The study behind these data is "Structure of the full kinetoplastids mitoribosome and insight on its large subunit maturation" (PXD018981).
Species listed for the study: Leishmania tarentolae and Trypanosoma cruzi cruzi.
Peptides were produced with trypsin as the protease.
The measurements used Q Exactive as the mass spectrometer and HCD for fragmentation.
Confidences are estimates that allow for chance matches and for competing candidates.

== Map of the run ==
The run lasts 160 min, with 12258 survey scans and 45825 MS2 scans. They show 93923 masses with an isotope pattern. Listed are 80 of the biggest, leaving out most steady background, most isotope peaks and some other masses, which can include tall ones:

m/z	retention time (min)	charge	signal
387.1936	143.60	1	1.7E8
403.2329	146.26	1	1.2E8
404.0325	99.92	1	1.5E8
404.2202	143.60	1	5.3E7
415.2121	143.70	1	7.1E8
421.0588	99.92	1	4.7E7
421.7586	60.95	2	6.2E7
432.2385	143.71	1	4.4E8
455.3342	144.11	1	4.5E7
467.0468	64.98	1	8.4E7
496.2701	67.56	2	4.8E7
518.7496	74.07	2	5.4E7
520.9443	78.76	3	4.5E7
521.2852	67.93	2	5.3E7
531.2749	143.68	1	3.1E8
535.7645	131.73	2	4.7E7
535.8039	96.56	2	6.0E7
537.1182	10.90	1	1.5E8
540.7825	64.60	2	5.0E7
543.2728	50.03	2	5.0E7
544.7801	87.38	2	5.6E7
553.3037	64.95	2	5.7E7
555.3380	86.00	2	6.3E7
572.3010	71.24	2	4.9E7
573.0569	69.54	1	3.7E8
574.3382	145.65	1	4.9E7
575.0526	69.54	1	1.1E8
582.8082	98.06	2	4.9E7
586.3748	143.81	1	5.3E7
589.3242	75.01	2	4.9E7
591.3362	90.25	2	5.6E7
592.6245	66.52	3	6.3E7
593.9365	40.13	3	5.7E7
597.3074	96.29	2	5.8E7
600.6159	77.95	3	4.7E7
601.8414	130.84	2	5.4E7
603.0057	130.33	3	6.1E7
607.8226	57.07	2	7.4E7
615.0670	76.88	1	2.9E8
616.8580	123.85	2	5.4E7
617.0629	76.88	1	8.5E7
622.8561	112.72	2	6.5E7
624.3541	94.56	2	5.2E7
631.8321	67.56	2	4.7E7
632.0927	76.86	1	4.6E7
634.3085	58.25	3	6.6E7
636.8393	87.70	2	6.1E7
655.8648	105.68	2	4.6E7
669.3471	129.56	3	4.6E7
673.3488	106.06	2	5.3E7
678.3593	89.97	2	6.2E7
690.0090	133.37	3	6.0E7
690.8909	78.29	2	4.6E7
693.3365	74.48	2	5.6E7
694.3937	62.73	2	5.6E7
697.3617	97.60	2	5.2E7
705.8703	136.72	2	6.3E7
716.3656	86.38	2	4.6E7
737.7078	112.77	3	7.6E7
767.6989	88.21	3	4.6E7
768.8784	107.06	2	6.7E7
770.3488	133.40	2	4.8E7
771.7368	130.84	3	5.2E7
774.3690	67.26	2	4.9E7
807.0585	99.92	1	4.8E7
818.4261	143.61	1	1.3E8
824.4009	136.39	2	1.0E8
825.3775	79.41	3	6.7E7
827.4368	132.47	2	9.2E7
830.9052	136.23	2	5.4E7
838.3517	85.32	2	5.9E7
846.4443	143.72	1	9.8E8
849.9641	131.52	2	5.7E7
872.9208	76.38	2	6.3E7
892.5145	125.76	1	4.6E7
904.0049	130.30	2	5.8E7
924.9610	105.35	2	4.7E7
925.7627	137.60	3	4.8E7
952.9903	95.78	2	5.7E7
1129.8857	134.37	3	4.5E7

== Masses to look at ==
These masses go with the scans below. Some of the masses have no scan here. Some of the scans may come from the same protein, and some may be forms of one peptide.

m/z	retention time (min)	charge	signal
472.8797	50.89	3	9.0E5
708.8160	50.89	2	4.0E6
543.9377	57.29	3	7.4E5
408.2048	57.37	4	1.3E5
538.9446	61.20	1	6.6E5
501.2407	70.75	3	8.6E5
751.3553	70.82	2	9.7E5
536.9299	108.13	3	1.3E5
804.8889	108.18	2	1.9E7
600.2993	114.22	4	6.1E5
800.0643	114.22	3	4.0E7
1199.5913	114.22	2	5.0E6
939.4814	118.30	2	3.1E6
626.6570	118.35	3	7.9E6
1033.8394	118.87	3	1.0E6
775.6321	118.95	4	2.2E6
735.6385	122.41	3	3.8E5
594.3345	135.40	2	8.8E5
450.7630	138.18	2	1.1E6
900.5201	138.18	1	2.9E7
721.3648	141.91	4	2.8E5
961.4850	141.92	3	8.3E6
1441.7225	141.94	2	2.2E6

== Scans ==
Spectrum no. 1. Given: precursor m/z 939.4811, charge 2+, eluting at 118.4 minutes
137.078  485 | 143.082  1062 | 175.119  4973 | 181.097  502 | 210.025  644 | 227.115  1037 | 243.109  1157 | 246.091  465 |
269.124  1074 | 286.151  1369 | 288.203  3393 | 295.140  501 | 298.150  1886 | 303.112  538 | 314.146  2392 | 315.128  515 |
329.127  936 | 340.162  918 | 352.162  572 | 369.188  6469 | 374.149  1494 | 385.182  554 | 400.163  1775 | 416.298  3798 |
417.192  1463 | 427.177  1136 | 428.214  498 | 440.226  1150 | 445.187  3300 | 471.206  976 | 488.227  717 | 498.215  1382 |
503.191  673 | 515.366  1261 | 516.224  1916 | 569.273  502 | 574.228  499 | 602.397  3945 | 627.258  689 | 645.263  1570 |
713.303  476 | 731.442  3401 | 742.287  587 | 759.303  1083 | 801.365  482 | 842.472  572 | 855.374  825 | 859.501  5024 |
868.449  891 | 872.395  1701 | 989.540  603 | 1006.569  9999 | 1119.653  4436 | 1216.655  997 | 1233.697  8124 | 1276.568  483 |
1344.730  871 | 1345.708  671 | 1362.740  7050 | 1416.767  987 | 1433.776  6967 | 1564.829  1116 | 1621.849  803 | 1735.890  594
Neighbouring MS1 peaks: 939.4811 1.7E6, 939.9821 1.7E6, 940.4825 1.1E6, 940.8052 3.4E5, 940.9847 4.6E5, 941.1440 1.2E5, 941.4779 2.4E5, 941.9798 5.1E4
Annotation:
- 1006.569: y8
- 1233.697: y10
- 1362.740: y11
- 1433.776: y12
- 859.501: y7
- 175.119: y1
- 1119.653: y9
- 602.397: y5
- 416.298: y3
- 731.442: y6
- 288.203: y2
- 445.187: b6
- 314.146: b5
- 516.224: b7
- 872.395: b10
- 645.263: b8
- 417.192: a6
- 498.215: b7-H2O
- 286.151: a5
- 515.366: y4
- 243.109: internal-AGGG
- 427.177: b6-H2O
- 1564.829: y13
- 759.303: b9
- 143.082: b2
- 868.449: y16 2+
- 1344.730: y11-H2O
- 855.374: b10-NH3
- 1621.849: y14
- 488.227: a7
- 627.258: b8-H2O
- 1345.708: y11-NH3
- 989.540: y8-NH3
- 1735.890: y16
- 742.287: b9-NH3
- 842.472: y7-NH3
- 303.112: internal-GGGM
- 315.128: internal-AEN
- 428.214: internal-AENL
- 1276.568: b13
- 246.091: internal-GGM
Call: AAGGGMAENLFQESVKLR [very strong, 99%]

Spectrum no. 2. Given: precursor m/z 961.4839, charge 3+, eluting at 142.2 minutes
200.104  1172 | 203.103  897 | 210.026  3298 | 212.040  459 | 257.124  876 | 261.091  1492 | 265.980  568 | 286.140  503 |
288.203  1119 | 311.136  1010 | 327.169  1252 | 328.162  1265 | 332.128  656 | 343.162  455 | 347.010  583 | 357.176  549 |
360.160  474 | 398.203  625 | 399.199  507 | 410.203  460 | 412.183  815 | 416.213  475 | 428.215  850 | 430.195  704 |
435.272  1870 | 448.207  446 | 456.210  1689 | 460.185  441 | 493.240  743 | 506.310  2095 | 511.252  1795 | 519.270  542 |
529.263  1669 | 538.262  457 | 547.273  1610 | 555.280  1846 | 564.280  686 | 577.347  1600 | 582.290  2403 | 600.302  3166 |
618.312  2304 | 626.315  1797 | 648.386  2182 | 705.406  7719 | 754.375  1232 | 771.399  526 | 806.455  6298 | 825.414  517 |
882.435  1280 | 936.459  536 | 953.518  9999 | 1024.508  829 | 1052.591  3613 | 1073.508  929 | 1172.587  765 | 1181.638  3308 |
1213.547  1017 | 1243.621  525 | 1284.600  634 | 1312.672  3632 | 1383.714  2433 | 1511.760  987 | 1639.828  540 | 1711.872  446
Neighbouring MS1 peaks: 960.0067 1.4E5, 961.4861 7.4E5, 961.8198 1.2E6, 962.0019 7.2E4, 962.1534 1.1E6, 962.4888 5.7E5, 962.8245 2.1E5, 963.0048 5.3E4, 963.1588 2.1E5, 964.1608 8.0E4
Annotation:
- 953.518: y9
- 705.406: y7
- 806.455: y8
- 1312.672: y12
- 1052.591: y10
- 1181.638: y11
- 600.302: b7-H2O
- 1383.714: y13
- 618.312: b7
- 648.386: y6
- 506.310: y4
- 435.272: y3
- 555.280: internal-PTQEV
- 626.315: internal-PTQEVA
- 456.210: internal-PTQE
- 529.263: b6-H2O
- 547.273: b6
- 577.347: y5
- 261.091: internal-ME
- 328.162: internal-AQQ
- 327.169: internal-PTQ
- 200.104: internal-AQ
- 288.203: y2
- 1511.760: y14
- 1073.508: b11
- 203.103: b2
- 257.124: internal-QQ
- 428.215: internal-QEVA
- 1172.587: b12
- 430.195: b5-H2O
- 332.128: internal-AME
- 398.203: internal-APTQ
- 357.176: internal-QEV
- 1639.828: y15
- 1243.621: b13
- 399.199: internal-AQQA
- 286.140: b3-H2O
- 360.160: internal-MEV
- 343.162: b4-H2O
- 448.207: b5
- 460.185: internal-QAME
Call: TTTGSVAPTQEVAQQAMEVFTGAAAFLR [very strong, 99%]

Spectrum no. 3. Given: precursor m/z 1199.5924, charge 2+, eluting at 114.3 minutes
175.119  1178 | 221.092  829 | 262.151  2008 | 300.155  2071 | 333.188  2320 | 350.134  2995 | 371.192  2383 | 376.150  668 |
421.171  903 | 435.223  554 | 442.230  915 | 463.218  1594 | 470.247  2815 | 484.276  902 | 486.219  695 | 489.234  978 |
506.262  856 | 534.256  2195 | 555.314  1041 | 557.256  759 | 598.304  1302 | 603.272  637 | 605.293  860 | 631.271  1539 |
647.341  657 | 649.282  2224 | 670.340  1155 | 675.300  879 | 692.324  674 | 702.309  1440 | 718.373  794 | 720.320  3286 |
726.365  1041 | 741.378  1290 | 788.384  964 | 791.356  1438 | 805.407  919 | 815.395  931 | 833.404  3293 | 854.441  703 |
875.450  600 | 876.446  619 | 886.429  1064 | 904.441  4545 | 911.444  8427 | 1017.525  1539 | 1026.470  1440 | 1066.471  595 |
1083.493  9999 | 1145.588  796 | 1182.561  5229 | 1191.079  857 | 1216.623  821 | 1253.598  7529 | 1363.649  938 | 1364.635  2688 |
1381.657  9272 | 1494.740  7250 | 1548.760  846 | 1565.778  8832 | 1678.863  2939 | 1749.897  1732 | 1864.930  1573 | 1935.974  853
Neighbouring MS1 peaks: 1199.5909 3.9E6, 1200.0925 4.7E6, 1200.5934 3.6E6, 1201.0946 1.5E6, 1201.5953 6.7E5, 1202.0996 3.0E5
Annotation:
- 1083.493: y10
- 1381.657: y13
- 1565.778: y15
- 911.444: y8
- 1253.598: y12
- 1494.740: y14
- 1182.561: y11
- 904.441: b9
- 833.404: b8
- 720.320: b7
- 350.134: b3
- 1678.863: y16
- 470.247: y4
- 1364.635: y13-NH3
- 371.192: internal-GELA
- 333.188: y3
- 649.282: b6
- 534.256: b5
- 300.155: internal-GEL
- 262.151: y2
- 1749.897: y17
- 463.218: b4
- 1864.930: y18
- 631.271: b6-H2O
- 1017.525: b10
- 702.309: b7-H2O
- 1026.470: y9
- 598.304: y5
- 175.119: y1
- 886.429: b9-H2O
- 726.365: y6
- 1363.649: y13-H2O
- 815.395: b8-H2O
- 805.407: a8
- 1191.079: p-NH3 2+
- 506.262: a5
- 1935.974: y19
- 1548.760: y15-NH3
- 221.092: b2
- 1216.623: b12
- 1145.588: b11
- 692.324: a7
- 876.446: a9
- 875.450: y17 2+
- 1066.471: y10-NH3
- 435.223: a4
Call: YGELADALAIQAVGDGQQQHASR [very strong, 99%]

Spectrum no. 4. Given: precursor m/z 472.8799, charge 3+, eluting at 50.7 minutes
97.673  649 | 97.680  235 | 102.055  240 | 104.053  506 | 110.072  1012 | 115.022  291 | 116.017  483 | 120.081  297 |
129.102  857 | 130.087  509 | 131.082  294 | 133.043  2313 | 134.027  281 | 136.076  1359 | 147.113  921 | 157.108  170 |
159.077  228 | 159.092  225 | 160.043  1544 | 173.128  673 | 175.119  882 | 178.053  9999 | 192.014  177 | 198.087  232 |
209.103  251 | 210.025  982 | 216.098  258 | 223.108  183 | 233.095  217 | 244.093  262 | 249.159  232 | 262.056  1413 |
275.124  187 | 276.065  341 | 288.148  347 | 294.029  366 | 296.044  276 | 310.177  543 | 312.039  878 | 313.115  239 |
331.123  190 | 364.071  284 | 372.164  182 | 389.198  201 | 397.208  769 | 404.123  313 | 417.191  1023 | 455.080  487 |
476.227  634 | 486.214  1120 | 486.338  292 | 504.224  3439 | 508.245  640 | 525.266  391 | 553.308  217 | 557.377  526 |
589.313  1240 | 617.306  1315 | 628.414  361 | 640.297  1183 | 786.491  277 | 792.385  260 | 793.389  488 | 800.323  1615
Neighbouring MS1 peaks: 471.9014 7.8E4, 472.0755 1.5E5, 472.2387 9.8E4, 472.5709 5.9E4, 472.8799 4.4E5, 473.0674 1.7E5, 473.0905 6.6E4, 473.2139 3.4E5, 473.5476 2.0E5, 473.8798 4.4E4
Annotation:
- 504.224: b4
- 133.043: imm(C(cam))
- 800.323: y6
- 136.076: imm(Y)
- 617.306: b5
- 589.313: a5
- 640.297: y5
- 486.214: b4-H2O
- 417.191: b3
- 147.113: y1
- 129.102: y1-H2O
- 397.208: y3
- 508.245: y4-NH3
- 476.227: a4
- 310.177: y2
- 130.087: y1-NH3
- 104.053: imm(M)
- 525.266: y4
- 288.148: b2
- 404.123: internal-C[+57.0215]DQ
- 209.103: b3 2+
- 102.055: imm(E)
- 313.115: internal-DQS-H2O
- 389.198: a3
- 331.123: internal-DQS
Call: RMESLC[+57.0215]DQSYK [very strong, 99%]

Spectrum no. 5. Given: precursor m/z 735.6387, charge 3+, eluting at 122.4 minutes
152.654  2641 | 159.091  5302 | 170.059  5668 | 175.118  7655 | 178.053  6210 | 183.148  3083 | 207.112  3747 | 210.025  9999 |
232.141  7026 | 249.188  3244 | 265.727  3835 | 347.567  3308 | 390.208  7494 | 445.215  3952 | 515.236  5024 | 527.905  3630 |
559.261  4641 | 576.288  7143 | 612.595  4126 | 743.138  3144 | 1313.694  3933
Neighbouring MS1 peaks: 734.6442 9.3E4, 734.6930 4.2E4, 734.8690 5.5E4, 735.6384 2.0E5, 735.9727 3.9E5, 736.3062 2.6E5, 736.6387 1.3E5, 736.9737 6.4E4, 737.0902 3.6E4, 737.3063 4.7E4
Annotation: no assignments
Call: unknown

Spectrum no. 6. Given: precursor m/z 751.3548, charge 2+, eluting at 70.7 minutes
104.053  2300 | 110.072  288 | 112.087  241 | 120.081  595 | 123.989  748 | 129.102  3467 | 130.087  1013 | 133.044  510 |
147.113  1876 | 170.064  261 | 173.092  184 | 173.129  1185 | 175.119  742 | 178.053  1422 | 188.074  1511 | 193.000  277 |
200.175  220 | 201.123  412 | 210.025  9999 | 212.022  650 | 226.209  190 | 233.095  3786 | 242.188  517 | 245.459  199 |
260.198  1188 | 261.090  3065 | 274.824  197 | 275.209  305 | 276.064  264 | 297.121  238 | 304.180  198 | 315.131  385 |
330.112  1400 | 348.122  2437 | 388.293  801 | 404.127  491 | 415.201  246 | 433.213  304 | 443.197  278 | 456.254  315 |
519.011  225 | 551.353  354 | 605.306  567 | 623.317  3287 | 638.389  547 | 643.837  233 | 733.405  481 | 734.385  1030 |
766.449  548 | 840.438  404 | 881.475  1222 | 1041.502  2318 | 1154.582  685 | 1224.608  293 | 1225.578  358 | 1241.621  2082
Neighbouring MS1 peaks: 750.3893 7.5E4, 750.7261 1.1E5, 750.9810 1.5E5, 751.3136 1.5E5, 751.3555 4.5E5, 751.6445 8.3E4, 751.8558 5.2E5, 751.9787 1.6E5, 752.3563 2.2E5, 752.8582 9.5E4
Annotation:
- 233.095: a2
- 129.102: y1-H2O
- 261.090: b2
- 348.122: b3
- 1041.502: y8
- 104.053: imm(M)
- 1241.621: y10
- 147.113: y1
- 330.112: b3-H2O
- 881.475: y7
- 260.198: y2
- 173.129: internal-SL-CO
- 130.087: y1-NH3
- 388.293: y3
- 1154.582: y9
- 766.449: y6
- 638.389: y5
- 242.188: y2-H2O
- 133.044: imm(C(cam))
- 404.127: internal-C[+57.0215]DQ
- 201.123: internal-SL
- 551.353: y4
- 1224.608: y10-NH3
- 443.197: b4-H2O
- 276.064: internal-C[+57.0215]D
Call: MESLC[+57.0215]DQSYKLK [very strong, 99%]

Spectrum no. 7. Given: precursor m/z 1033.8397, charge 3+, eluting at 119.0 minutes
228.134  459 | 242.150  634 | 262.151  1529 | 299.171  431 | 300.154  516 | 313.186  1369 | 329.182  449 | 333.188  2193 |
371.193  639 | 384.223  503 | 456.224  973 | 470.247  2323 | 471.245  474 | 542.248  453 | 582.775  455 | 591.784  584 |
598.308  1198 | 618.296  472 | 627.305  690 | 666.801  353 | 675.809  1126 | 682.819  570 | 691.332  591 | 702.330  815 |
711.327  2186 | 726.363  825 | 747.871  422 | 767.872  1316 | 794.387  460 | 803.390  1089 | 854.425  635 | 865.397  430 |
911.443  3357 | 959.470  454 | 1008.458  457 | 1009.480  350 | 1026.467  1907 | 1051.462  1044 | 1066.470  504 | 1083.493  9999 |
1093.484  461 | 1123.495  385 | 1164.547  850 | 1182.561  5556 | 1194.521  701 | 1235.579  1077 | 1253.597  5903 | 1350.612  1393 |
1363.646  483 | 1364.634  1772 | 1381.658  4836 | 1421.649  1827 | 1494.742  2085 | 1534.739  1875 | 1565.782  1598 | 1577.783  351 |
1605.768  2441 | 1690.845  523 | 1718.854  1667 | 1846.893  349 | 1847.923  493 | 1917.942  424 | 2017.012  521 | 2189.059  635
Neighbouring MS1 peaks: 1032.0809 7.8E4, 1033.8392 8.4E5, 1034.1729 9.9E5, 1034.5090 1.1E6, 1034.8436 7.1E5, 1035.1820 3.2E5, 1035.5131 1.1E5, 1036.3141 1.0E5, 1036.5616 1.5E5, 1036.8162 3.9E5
Compared with scan 3, this peptide measures about 701.33 Da heavier. Shared peaks include scan 3's y8, y9, y10, y11, y12, y13, y14 and y15. Moved by the same mass: that scan's b3 to 1051.462 (b10 here), b4 to 1164.547 (b11 here), b5 to 1235.579 (b12 here), b6 to 1350.612 (b13 here), b7 to 1421.649 (b14 here).
Annotation:
- 1083.493: y10
- 1253.597: y12
- 1182.561: y11
- 1381.658: y13
- 911.443: y8
- 1605.768: b16
- 470.247: y4
- 333.188: y3
- 711.327: b14 2+
- 1494.742: y14
- 1026.467: y9
- 1534.739: b15
- 1421.649: b14
- 1364.634: y13-NH3
- 1718.854: b17
- 1565.782: y15
- 262.151: y2
- 1350.612: b13
- 313.186: internal-AIQ
- 767.872: b15 2+
- 598.308: y5
- 675.809: b13 2+
- 803.390: b16 2+
- 1235.579: b12
- 1051.462: b10
- 456.224: y8 2+
- 1164.547: b11
- 726.363: y6
- 702.330: b7
- 627.305: y12 2+
- 371.193: internal-GELA
- 854.425: y7
- 2189.059: b22
- 242.150: internal-IQ
- 691.332: y13 2+
- 591.784: y11 2+
- 682.819: y13-NH3 2+
- 2017.012: b20
- 300.154: internal-GEL
- 1066.470: y10-NH3
- 384.223: internal-AIQA
- 1363.646: y13-H2O
- 618.296: b12 2+
- 794.387: b16-H2O 2+
- 228.134: b3
- 1008.458: y9-H2O
- 582.775: b11 2+
- 959.470: b19 2+
- 542.248: y10 2+
- 329.182: b4
- 299.171: internal-QAV
- 865.397: b8
- 1917.942: b19
- 747.871: y14 2+
- 666.801: b13-H2O 2+
- 1577.783: a16
- 1846.893: b18
Call: GVATGC[+57.0215]RYGELADALAIQAVGDGQQQHASR [very strong, 99%]

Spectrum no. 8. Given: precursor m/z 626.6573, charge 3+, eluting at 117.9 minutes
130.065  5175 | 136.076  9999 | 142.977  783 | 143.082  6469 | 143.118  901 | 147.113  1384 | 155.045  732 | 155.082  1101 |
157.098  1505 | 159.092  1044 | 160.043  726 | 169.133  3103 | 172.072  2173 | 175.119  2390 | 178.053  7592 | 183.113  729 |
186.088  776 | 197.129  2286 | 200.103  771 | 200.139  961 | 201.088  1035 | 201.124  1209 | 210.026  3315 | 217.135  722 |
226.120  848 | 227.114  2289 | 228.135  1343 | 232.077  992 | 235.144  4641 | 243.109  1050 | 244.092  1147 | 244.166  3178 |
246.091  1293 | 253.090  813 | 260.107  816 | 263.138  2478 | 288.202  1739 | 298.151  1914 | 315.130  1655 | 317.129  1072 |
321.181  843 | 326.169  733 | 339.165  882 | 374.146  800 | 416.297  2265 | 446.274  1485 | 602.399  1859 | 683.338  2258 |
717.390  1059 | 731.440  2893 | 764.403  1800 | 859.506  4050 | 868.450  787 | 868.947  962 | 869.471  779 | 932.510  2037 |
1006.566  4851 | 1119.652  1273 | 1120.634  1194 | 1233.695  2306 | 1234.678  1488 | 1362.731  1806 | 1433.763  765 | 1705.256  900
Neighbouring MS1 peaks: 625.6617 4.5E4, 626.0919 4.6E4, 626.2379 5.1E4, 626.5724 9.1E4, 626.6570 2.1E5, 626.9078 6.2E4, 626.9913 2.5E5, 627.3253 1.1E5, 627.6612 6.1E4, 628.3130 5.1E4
Same neutral mass as scan 1, at another charge. Recurring here: that scan's y6, y7, y8, y9, y10, y11, y12 and y16 2+.
Annotation:
- 143.082: b2
- 1006.566: y8
- 859.506: y7
- 731.440: y6
- 175.119: y1
- 1233.695: y10
- 416.297: y3
- 172.072: internal-GGG
- 602.399: y5
- 1362.731: y11
- 288.202: y2
- 315.130: internal-AEN
- 246.091: internal-GGM
- 1119.652: y9
- 317.129: internal-GGMA
- 717.390: y12 2+
- 243.109: internal-AGGG
- 868.947: y16 2+ isotope
- 200.139: y3-NH3 2+
- 260.107: internal-GMA
- 868.450: y16 2+
- 186.088: internal-AGG
- 200.103: b3
- 1433.763: y12
Call: AAGGGMAENLFQESVKLR [very strong, 99%]

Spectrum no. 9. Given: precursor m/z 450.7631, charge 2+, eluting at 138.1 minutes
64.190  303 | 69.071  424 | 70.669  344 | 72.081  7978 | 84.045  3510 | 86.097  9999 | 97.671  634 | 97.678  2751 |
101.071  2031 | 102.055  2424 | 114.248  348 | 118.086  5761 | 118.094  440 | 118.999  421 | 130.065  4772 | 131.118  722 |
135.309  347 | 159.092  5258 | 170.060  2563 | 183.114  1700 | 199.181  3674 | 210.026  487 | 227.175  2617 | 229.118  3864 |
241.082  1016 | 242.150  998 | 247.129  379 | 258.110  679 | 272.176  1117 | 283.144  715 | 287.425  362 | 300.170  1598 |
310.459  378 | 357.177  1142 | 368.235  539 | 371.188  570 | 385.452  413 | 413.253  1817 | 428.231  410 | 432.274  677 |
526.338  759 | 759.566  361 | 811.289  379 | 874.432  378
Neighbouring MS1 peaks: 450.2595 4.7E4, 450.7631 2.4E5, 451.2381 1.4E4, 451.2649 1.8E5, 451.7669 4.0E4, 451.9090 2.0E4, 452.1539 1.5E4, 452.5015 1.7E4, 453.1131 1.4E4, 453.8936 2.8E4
Annotation:
- 86.097: imm(L/I)
- 72.081: imm(V)
- 118.086: y1
- 159.092: imm(W)
- 229.118: y2-H2O
- 199.181: a2
- 84.045: imm(E-H2O)
- 227.175: b2
- 102.055: imm(E)
- 101.071: imm(Q)
- 413.253: b3
- 300.170: internal-LW
- 357.177: y3-H2O
- 272.176: internal-LW-CO
- 242.150: internal-LQ
- 526.338: b4
- 258.110: internal-QE
- 428.231: internal-WLQ
- 247.129: y2
Call: ILWLQEV [very strong, 99%]

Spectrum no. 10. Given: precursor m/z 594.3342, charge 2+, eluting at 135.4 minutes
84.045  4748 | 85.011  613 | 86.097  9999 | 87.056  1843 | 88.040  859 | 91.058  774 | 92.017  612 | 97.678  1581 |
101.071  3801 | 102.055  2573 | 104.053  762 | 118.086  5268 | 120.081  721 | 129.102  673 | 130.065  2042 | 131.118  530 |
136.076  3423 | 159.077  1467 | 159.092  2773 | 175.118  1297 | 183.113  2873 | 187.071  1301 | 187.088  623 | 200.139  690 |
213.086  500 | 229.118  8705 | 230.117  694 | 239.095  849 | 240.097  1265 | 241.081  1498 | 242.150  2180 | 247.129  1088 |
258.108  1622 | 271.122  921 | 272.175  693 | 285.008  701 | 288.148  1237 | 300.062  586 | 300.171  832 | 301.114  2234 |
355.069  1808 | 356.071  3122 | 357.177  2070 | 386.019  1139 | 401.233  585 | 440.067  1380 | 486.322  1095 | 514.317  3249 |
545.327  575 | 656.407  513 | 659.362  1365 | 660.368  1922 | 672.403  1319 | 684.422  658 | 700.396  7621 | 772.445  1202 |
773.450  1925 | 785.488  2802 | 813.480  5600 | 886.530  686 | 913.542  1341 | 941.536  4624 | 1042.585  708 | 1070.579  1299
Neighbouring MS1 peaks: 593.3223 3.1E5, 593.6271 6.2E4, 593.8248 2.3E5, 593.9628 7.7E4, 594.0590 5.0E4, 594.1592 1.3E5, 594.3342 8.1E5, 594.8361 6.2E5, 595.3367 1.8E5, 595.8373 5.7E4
Compared with scan 9, this peptide measures about 287.14 Da heavier. Recurring here: that scan's y1 and y2. Moved by the same mass: scan 9's b2 to 514.317 (b4 here), b3 to 700.396 (b5 here), b4 to 813.480 (b6 here).
Annotation:
- 86.097: imm(L/I)
- 229.118: y2-H2O
- 700.396: b5
- 813.480: b6
- 118.086: y1
- 84.045: imm(E-H2O)
- 941.536: b7
- 101.071: imm(Q)
- 514.317: b4
- 785.488: a6
- 159.092: imm(W)
- 102.055: imm(E)
- 242.150: internal-LQ
- 357.177: y3-H2O
- 258.108: internal-QE
- 913.542: a7
- 672.403: a5
- 1070.579: b8
- 240.097: internal-QE-H2O
- 288.148: b2
- 486.322: a4
- 247.129: y2
- 271.122: b2-NH3
- 300.171: internal-LW
- 104.053: imm(M)
- 1042.585: a8
- 272.175: internal-LW-CO
- 401.233: b3
Call: MRILWLQEV [very strong, 99%]

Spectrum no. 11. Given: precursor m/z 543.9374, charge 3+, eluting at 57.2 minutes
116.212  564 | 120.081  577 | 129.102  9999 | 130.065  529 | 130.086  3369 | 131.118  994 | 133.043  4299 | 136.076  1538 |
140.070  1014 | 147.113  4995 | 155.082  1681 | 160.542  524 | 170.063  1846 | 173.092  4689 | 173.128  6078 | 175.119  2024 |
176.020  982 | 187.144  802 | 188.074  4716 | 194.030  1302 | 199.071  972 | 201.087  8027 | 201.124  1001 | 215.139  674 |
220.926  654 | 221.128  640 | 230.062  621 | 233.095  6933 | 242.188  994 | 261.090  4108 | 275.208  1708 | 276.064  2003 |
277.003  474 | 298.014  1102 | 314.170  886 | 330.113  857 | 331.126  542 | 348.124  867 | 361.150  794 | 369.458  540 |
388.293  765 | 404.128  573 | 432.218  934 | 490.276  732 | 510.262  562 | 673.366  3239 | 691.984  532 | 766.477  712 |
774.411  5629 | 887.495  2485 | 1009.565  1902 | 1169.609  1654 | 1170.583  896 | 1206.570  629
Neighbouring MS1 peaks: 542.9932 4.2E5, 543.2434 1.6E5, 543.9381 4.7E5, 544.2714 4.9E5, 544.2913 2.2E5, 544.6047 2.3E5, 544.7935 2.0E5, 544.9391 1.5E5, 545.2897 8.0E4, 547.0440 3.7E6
Against scan 6, the neutral mass is about 128.10 Da heavier. Recurring here: scan 6's b2, b3 and y1. Shifted by that mass: scan 6's y2 to 388.293 (y3 here), y5 to 766.477 (y6 here), y7 to 1009.565 (y8 here), y8 to 1169.609 (y9 here).
Annotation:
- 129.102: y1-H2O
- 233.095: a2
- 147.113: y1
- 133.043: imm(C(cam))
- 261.090: b2
- 130.086: y1-NH3
- 1009.565: y8
- 275.208: y2
- 1169.609: y9
- 136.076: imm(Y)
- 348.124: b3
- 330.113: b3-H2O
- 388.293: y3
- 766.477: y6
- 331.126: internal-DQS
Call: MESLC[+57.0215]DQSYKLKK [very strong, 99%]

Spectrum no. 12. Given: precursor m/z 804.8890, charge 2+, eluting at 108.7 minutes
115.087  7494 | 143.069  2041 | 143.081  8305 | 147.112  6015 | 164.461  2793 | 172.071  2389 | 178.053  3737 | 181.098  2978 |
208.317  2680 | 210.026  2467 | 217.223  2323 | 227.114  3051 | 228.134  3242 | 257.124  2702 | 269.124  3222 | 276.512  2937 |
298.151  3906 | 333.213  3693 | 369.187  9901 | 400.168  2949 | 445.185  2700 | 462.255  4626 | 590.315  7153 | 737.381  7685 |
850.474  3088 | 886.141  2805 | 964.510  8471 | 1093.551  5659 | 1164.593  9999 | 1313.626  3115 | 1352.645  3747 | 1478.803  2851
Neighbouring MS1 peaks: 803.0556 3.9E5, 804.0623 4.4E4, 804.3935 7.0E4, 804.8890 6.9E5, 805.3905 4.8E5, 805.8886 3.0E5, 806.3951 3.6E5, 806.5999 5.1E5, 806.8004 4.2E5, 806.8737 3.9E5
Relative to scan 1, the neutral mass is about 269.18 Da lighter. Shared peaks include scan 1's b2 and b6. Moved by the same mass: scan 1's y3 to 147.112 (y1 here), y5 to 333.213 (y3 here), y6 to 462.255 (y4 here), y7 to 590.315 (y5 here), y8 to 737.381 (y6 here).
Annotation:
- 1164.593: y10
- 964.510: y8
- 143.081: b2
- 737.381: y6
- 115.087: a2
- 590.315: y5
- 147.112: y1
- 1093.551: y9
- 462.255: y4
- 1352.645: y12
- 333.213: y3
- 228.134: internal-NL
- 850.474: y7
- 257.124: b4
- 445.185: b6
- 172.071: internal-GGG
Call: AAGGGMAENLFQESVK [very strong, 99%]

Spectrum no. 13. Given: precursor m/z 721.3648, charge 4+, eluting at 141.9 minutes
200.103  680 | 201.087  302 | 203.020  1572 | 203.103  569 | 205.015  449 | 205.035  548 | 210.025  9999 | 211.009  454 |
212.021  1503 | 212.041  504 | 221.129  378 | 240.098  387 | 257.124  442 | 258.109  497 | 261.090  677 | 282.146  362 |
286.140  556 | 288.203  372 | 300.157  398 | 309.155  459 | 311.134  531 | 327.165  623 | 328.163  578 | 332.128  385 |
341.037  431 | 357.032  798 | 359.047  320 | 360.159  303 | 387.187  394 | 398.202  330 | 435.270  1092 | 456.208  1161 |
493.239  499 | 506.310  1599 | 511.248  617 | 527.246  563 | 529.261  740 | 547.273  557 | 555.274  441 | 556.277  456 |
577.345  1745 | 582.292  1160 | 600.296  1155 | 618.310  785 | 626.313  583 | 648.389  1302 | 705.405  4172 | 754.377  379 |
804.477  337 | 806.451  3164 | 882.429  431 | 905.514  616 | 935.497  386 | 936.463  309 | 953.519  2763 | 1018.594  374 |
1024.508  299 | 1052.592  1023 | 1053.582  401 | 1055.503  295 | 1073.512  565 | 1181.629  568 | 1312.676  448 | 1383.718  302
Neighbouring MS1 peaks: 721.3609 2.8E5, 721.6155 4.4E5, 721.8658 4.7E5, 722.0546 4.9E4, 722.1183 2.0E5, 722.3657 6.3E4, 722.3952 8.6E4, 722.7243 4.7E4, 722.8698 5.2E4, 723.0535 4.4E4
Same neutral mass as scan 2, at another charge and at about the same time. Recurring here: that scan's y6, y7, y8, y9, y10, y11, y12 and y13.
Annotation:
- 705.405: y7
- 806.451: y8
- 953.519: y9
- 577.345: y5
- 506.310: y4
- 648.389: y6
- 456.208: internal-PTQE
- 600.296: b7-H2O
- 435.270: y3
- 1052.592: y10
- 618.310: b7
- 529.261: b6-H2O
- 200.103: internal-AQ
- 261.090: internal-ME
- 327.165: internal-PTQ
- 626.313: internal-PTQEVA
- 328.163: internal-AQQ
- 203.103: b2
- 1181.629: y11
- 1073.512: b11
- 547.273: b6
- 286.140: b3-H2O
- 258.109: internal-QE
- 309.155: internal-PTQ-H2O
- 1312.676: y12
- 257.124: internal-QQ
- 555.274: internal-PTQEV
- 300.157: internal-EVA
- 240.098: internal-QE-H2O
- 332.128: internal-AME
- 288.203: y2
- 282.146: internal-EVA-H2O
- 398.202: internal-APTQ
- 360.159: internal-MEV
- 1383.718: y13
- 1055.503: b11-H2O
Call: TTTGSVAPTQEVAQQAMEVFTGAAAFLR [very strong, 99%]

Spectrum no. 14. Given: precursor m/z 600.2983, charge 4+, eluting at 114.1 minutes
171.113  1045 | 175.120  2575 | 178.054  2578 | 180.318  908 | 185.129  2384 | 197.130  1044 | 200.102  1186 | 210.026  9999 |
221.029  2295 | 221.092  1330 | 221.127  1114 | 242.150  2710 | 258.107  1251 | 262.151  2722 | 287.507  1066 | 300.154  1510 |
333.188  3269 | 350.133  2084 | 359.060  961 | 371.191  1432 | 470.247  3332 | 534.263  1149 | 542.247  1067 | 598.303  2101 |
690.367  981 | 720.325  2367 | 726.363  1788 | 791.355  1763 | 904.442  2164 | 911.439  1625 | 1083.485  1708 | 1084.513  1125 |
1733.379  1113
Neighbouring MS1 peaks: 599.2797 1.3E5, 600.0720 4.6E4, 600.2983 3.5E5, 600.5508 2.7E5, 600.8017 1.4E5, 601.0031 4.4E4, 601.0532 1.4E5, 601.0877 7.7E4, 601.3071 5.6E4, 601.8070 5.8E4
The same neutral mass as scan 3, in a different charge state and at about the same time. Shared peaks include that scan's y1, y2, y3, y4, y5, y6, y8 and y10.
Annotation:
- 470.247: y4
- 333.188: y3
- 262.151: y2
- 242.150: internal-IQ
- 175.120: y1
- 185.129: internal-LA
- 720.325: b7
- 904.442: b9
- 598.303: y5
- 350.133: b3
- 726.363: y6
- 1083.485: y10
- 911.439: y8
- 300.154: internal-GEL
- 371.191: internal-GELA
- 221.092: b2
- 258.107: internal-ADA
- 200.102: internal-QA
- 534.263: b5
- 542.247: y10 2+
- 171.113: internal-AV
Call: YGELADALAIQAVGDGQQQHASR [very strong, 99%]

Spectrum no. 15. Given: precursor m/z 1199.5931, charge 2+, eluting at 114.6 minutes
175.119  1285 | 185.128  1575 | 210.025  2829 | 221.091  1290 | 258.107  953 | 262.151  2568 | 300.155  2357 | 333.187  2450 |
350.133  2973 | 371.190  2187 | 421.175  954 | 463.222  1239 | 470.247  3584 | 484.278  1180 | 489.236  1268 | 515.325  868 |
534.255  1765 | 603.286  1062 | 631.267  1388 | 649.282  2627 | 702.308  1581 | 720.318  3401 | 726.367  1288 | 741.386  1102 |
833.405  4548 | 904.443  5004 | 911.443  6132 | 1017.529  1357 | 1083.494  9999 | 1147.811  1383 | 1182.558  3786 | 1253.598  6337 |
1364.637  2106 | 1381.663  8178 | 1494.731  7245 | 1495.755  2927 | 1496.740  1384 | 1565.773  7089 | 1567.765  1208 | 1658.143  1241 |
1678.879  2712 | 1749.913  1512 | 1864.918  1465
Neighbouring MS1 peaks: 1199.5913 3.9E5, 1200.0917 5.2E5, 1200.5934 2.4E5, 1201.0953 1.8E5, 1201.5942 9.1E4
Same precursor as scan 3 and at about the same time. The peaks in common include scan 3's y11, y12, y13, y14, y15, y16, y17 and y18.
Annotation:
- 1083.494: y10
- 1381.663: y13
- 1494.731: y14
- 1565.773: y15
- 1253.598: y12
- 911.443: y8
- 904.443: b9
- 833.405: b8
- 1182.558: y11
- 470.247: y4
- 720.318: b7
- 350.133: b3
- 1678.879: y16
- 649.282: b6
- 262.151: y2
- 333.187: y3
- 300.155: internal-GEL
- 371.190: internal-GELA
- 1364.637: y13-NH3
- 534.255: b5
- 702.308: b7-H2O
- 185.128: internal-LA
- 1749.913: y17
- 1864.918: y18
- 631.267: b6-H2O
- 1017.529: b10
- 221.091: b2
- 726.367: y6
- 175.119: y1
- 463.222: b4
- 258.107: internal-ADA
Call: YGELADALAIQAVGDGQQQHASR [very strong, 99%]

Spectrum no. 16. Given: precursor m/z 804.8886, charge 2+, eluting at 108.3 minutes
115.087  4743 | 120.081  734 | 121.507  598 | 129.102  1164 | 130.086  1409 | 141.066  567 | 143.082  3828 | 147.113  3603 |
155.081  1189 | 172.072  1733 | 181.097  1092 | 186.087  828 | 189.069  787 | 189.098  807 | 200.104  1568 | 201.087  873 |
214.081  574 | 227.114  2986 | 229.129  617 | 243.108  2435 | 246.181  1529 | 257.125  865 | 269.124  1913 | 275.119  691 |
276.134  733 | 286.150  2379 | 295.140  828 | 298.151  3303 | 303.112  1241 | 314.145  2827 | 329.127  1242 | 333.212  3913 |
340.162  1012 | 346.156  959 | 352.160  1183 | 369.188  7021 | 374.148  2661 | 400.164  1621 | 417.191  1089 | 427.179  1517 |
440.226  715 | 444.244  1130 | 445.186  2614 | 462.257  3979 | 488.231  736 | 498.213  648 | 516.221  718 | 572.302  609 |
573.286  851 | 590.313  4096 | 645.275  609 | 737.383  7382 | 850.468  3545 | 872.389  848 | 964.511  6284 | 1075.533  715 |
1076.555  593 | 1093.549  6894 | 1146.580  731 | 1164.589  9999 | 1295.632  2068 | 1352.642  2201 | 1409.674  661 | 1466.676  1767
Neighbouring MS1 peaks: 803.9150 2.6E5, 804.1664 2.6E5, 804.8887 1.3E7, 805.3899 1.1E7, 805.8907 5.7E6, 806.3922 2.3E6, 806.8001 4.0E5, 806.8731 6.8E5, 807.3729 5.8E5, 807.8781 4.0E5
The same precursor as scan 12 and at about the same time. Shared peaks include scan 12's y4, y5, y6, y7, y8, y9, y10 and y12.
Annotation:
- 1164.589: y10
- 737.383: y6
- 1093.549: y9
- 964.511: y8
- 115.087: a2
- 590.313: y5
- 462.257: y4
- 333.212: y3
- 143.082: b2
- 147.113: y1
- 850.468: y7
- 314.145: b5
- 445.186: b6
- 243.108: internal-AGGG
- 286.150: a5
- 1352.642: y12
- 1295.632: y11
- 172.072: internal-GGG
- 200.104: b3
- 246.181: y2
- 427.179: b6-H2O
- 130.086: y1-NH3
- 303.112: internal-GGGM
- 129.102: y1-H2O
- 444.244: y4-H2O
- 417.191: a6
- 201.087: internal-AE
- 257.125: b4
- 573.286: y5-NH3
- 872.389: b10
- 186.087: internal-AGG
- 189.069: internal-GM
- 488.231: a7
- 120.081: imm(F)
- 276.134: internal-FQ
- 1146.580: y10-H2O
- 516.221: b7
- 1075.533: y9-H2O
- 1409.674: y13
- 498.213: b7-H2O
- 229.129: a4
- 572.302: y5-H2O
Call: AAGGGMAENLFQESVK [very strong, 99%]

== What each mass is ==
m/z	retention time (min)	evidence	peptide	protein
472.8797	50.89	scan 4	RMESLC[+57.0215]DQSYK	Pyruvate dehydrogenase E1 component subunit alpha (O96865)
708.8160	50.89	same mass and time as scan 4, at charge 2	RMESLC[+57.0215]DQSYK	Pyruvate dehydrogenase E1 component subunit alpha (O96865)
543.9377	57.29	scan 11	MESLC[+57.0215]DQSYKLKK	Pyruvate dehydrogenase E1 component subunit alpha (O96865)
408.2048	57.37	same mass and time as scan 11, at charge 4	MESLC[+57.0215]DQSYKLKK	Pyruvate dehydrogenase E1 component subunit alpha (O96865)
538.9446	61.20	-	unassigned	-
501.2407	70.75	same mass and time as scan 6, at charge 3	MESLC[+57.0215]DQSYKLK	Pyruvate dehydrogenase E1 component subunit alpha (O96865)
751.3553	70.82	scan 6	MESLC[+57.0215]DQSYKLK	Pyruvate dehydrogenase E1 component subunit alpha (O96865)
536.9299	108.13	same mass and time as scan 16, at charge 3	AAGGGMAENLFQESVK	Uncharacterized protein (A0A640KC04)
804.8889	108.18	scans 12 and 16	AAGGGMAENLFQESVK	Uncharacterized protein (A0A640KC04)
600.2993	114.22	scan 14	YGELADALAIQAVGDGQQQHASR	Uncharacterized protein (A0A640KC04)
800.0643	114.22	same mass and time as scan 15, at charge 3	YGELADALAIQAVGDGQQQHASR	Uncharacterized protein (A0A640KC04)
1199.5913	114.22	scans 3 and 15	YGELADALAIQAVGDGQQQHASR	Uncharacterized protein (A0A640KC04)
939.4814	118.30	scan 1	AAGGGMAENLFQESVKLR	Uncharacterized protein (A0A640KC04)
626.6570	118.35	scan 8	AAGGGMAENLFQESVKLR	Uncharacterized protein (A0A640KC04)
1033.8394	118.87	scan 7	GVATGC[+57.0215]RYGELADALAIQAVGDGQQQHASR	Uncharacterized protein (A0A640KC04)
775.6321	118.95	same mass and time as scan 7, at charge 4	GVATGC[+57.0215]RYGELADALAIQAVGDGQQQHASR	Uncharacterized protein (A0A640KC04)
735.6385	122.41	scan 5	unassigned	-
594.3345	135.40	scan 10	MRILWLQEV	Uncharacterized protein (A0A640KC04)
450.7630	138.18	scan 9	ILWLQEV	Uncharacterized protein (A0A640KC04)
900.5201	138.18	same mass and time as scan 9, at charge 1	ILWLQEV	Uncharacterized protein (A0A640KC04)
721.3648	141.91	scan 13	TTTGSVAPTQEVAQQAMEVFTGAAAFLR	Uncharacterized protein (A0A640KC04)
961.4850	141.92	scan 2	TTTGSVAPTQEVAQQAMEVFTGAAAFLR	Uncharacterized protein (A0A640KC04)
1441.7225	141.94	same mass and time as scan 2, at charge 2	TTTGSVAPTQEVAQQAMEVFTGAAAFLR	Uncharacterized protein (A0A640KC04)

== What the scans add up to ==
- Scans 1, 2, 3, 7, 8, 9, 10, 12, 13, 14, 15 and 16: 7 peptides of Uncharacterized protein (LtaPh_1504100, A0A640KC04). These scans cover residues 494-551, 646-663 and 678-686 of its 686 residues.
- Scans 4, 6 and 11: 3 peptides of Pyruvate dehydrogenase E1 component subunit alpha (C3747_2g671, O96865, Trypanosoma cruzi). These scans cover residues 59-72 of its 378 residues.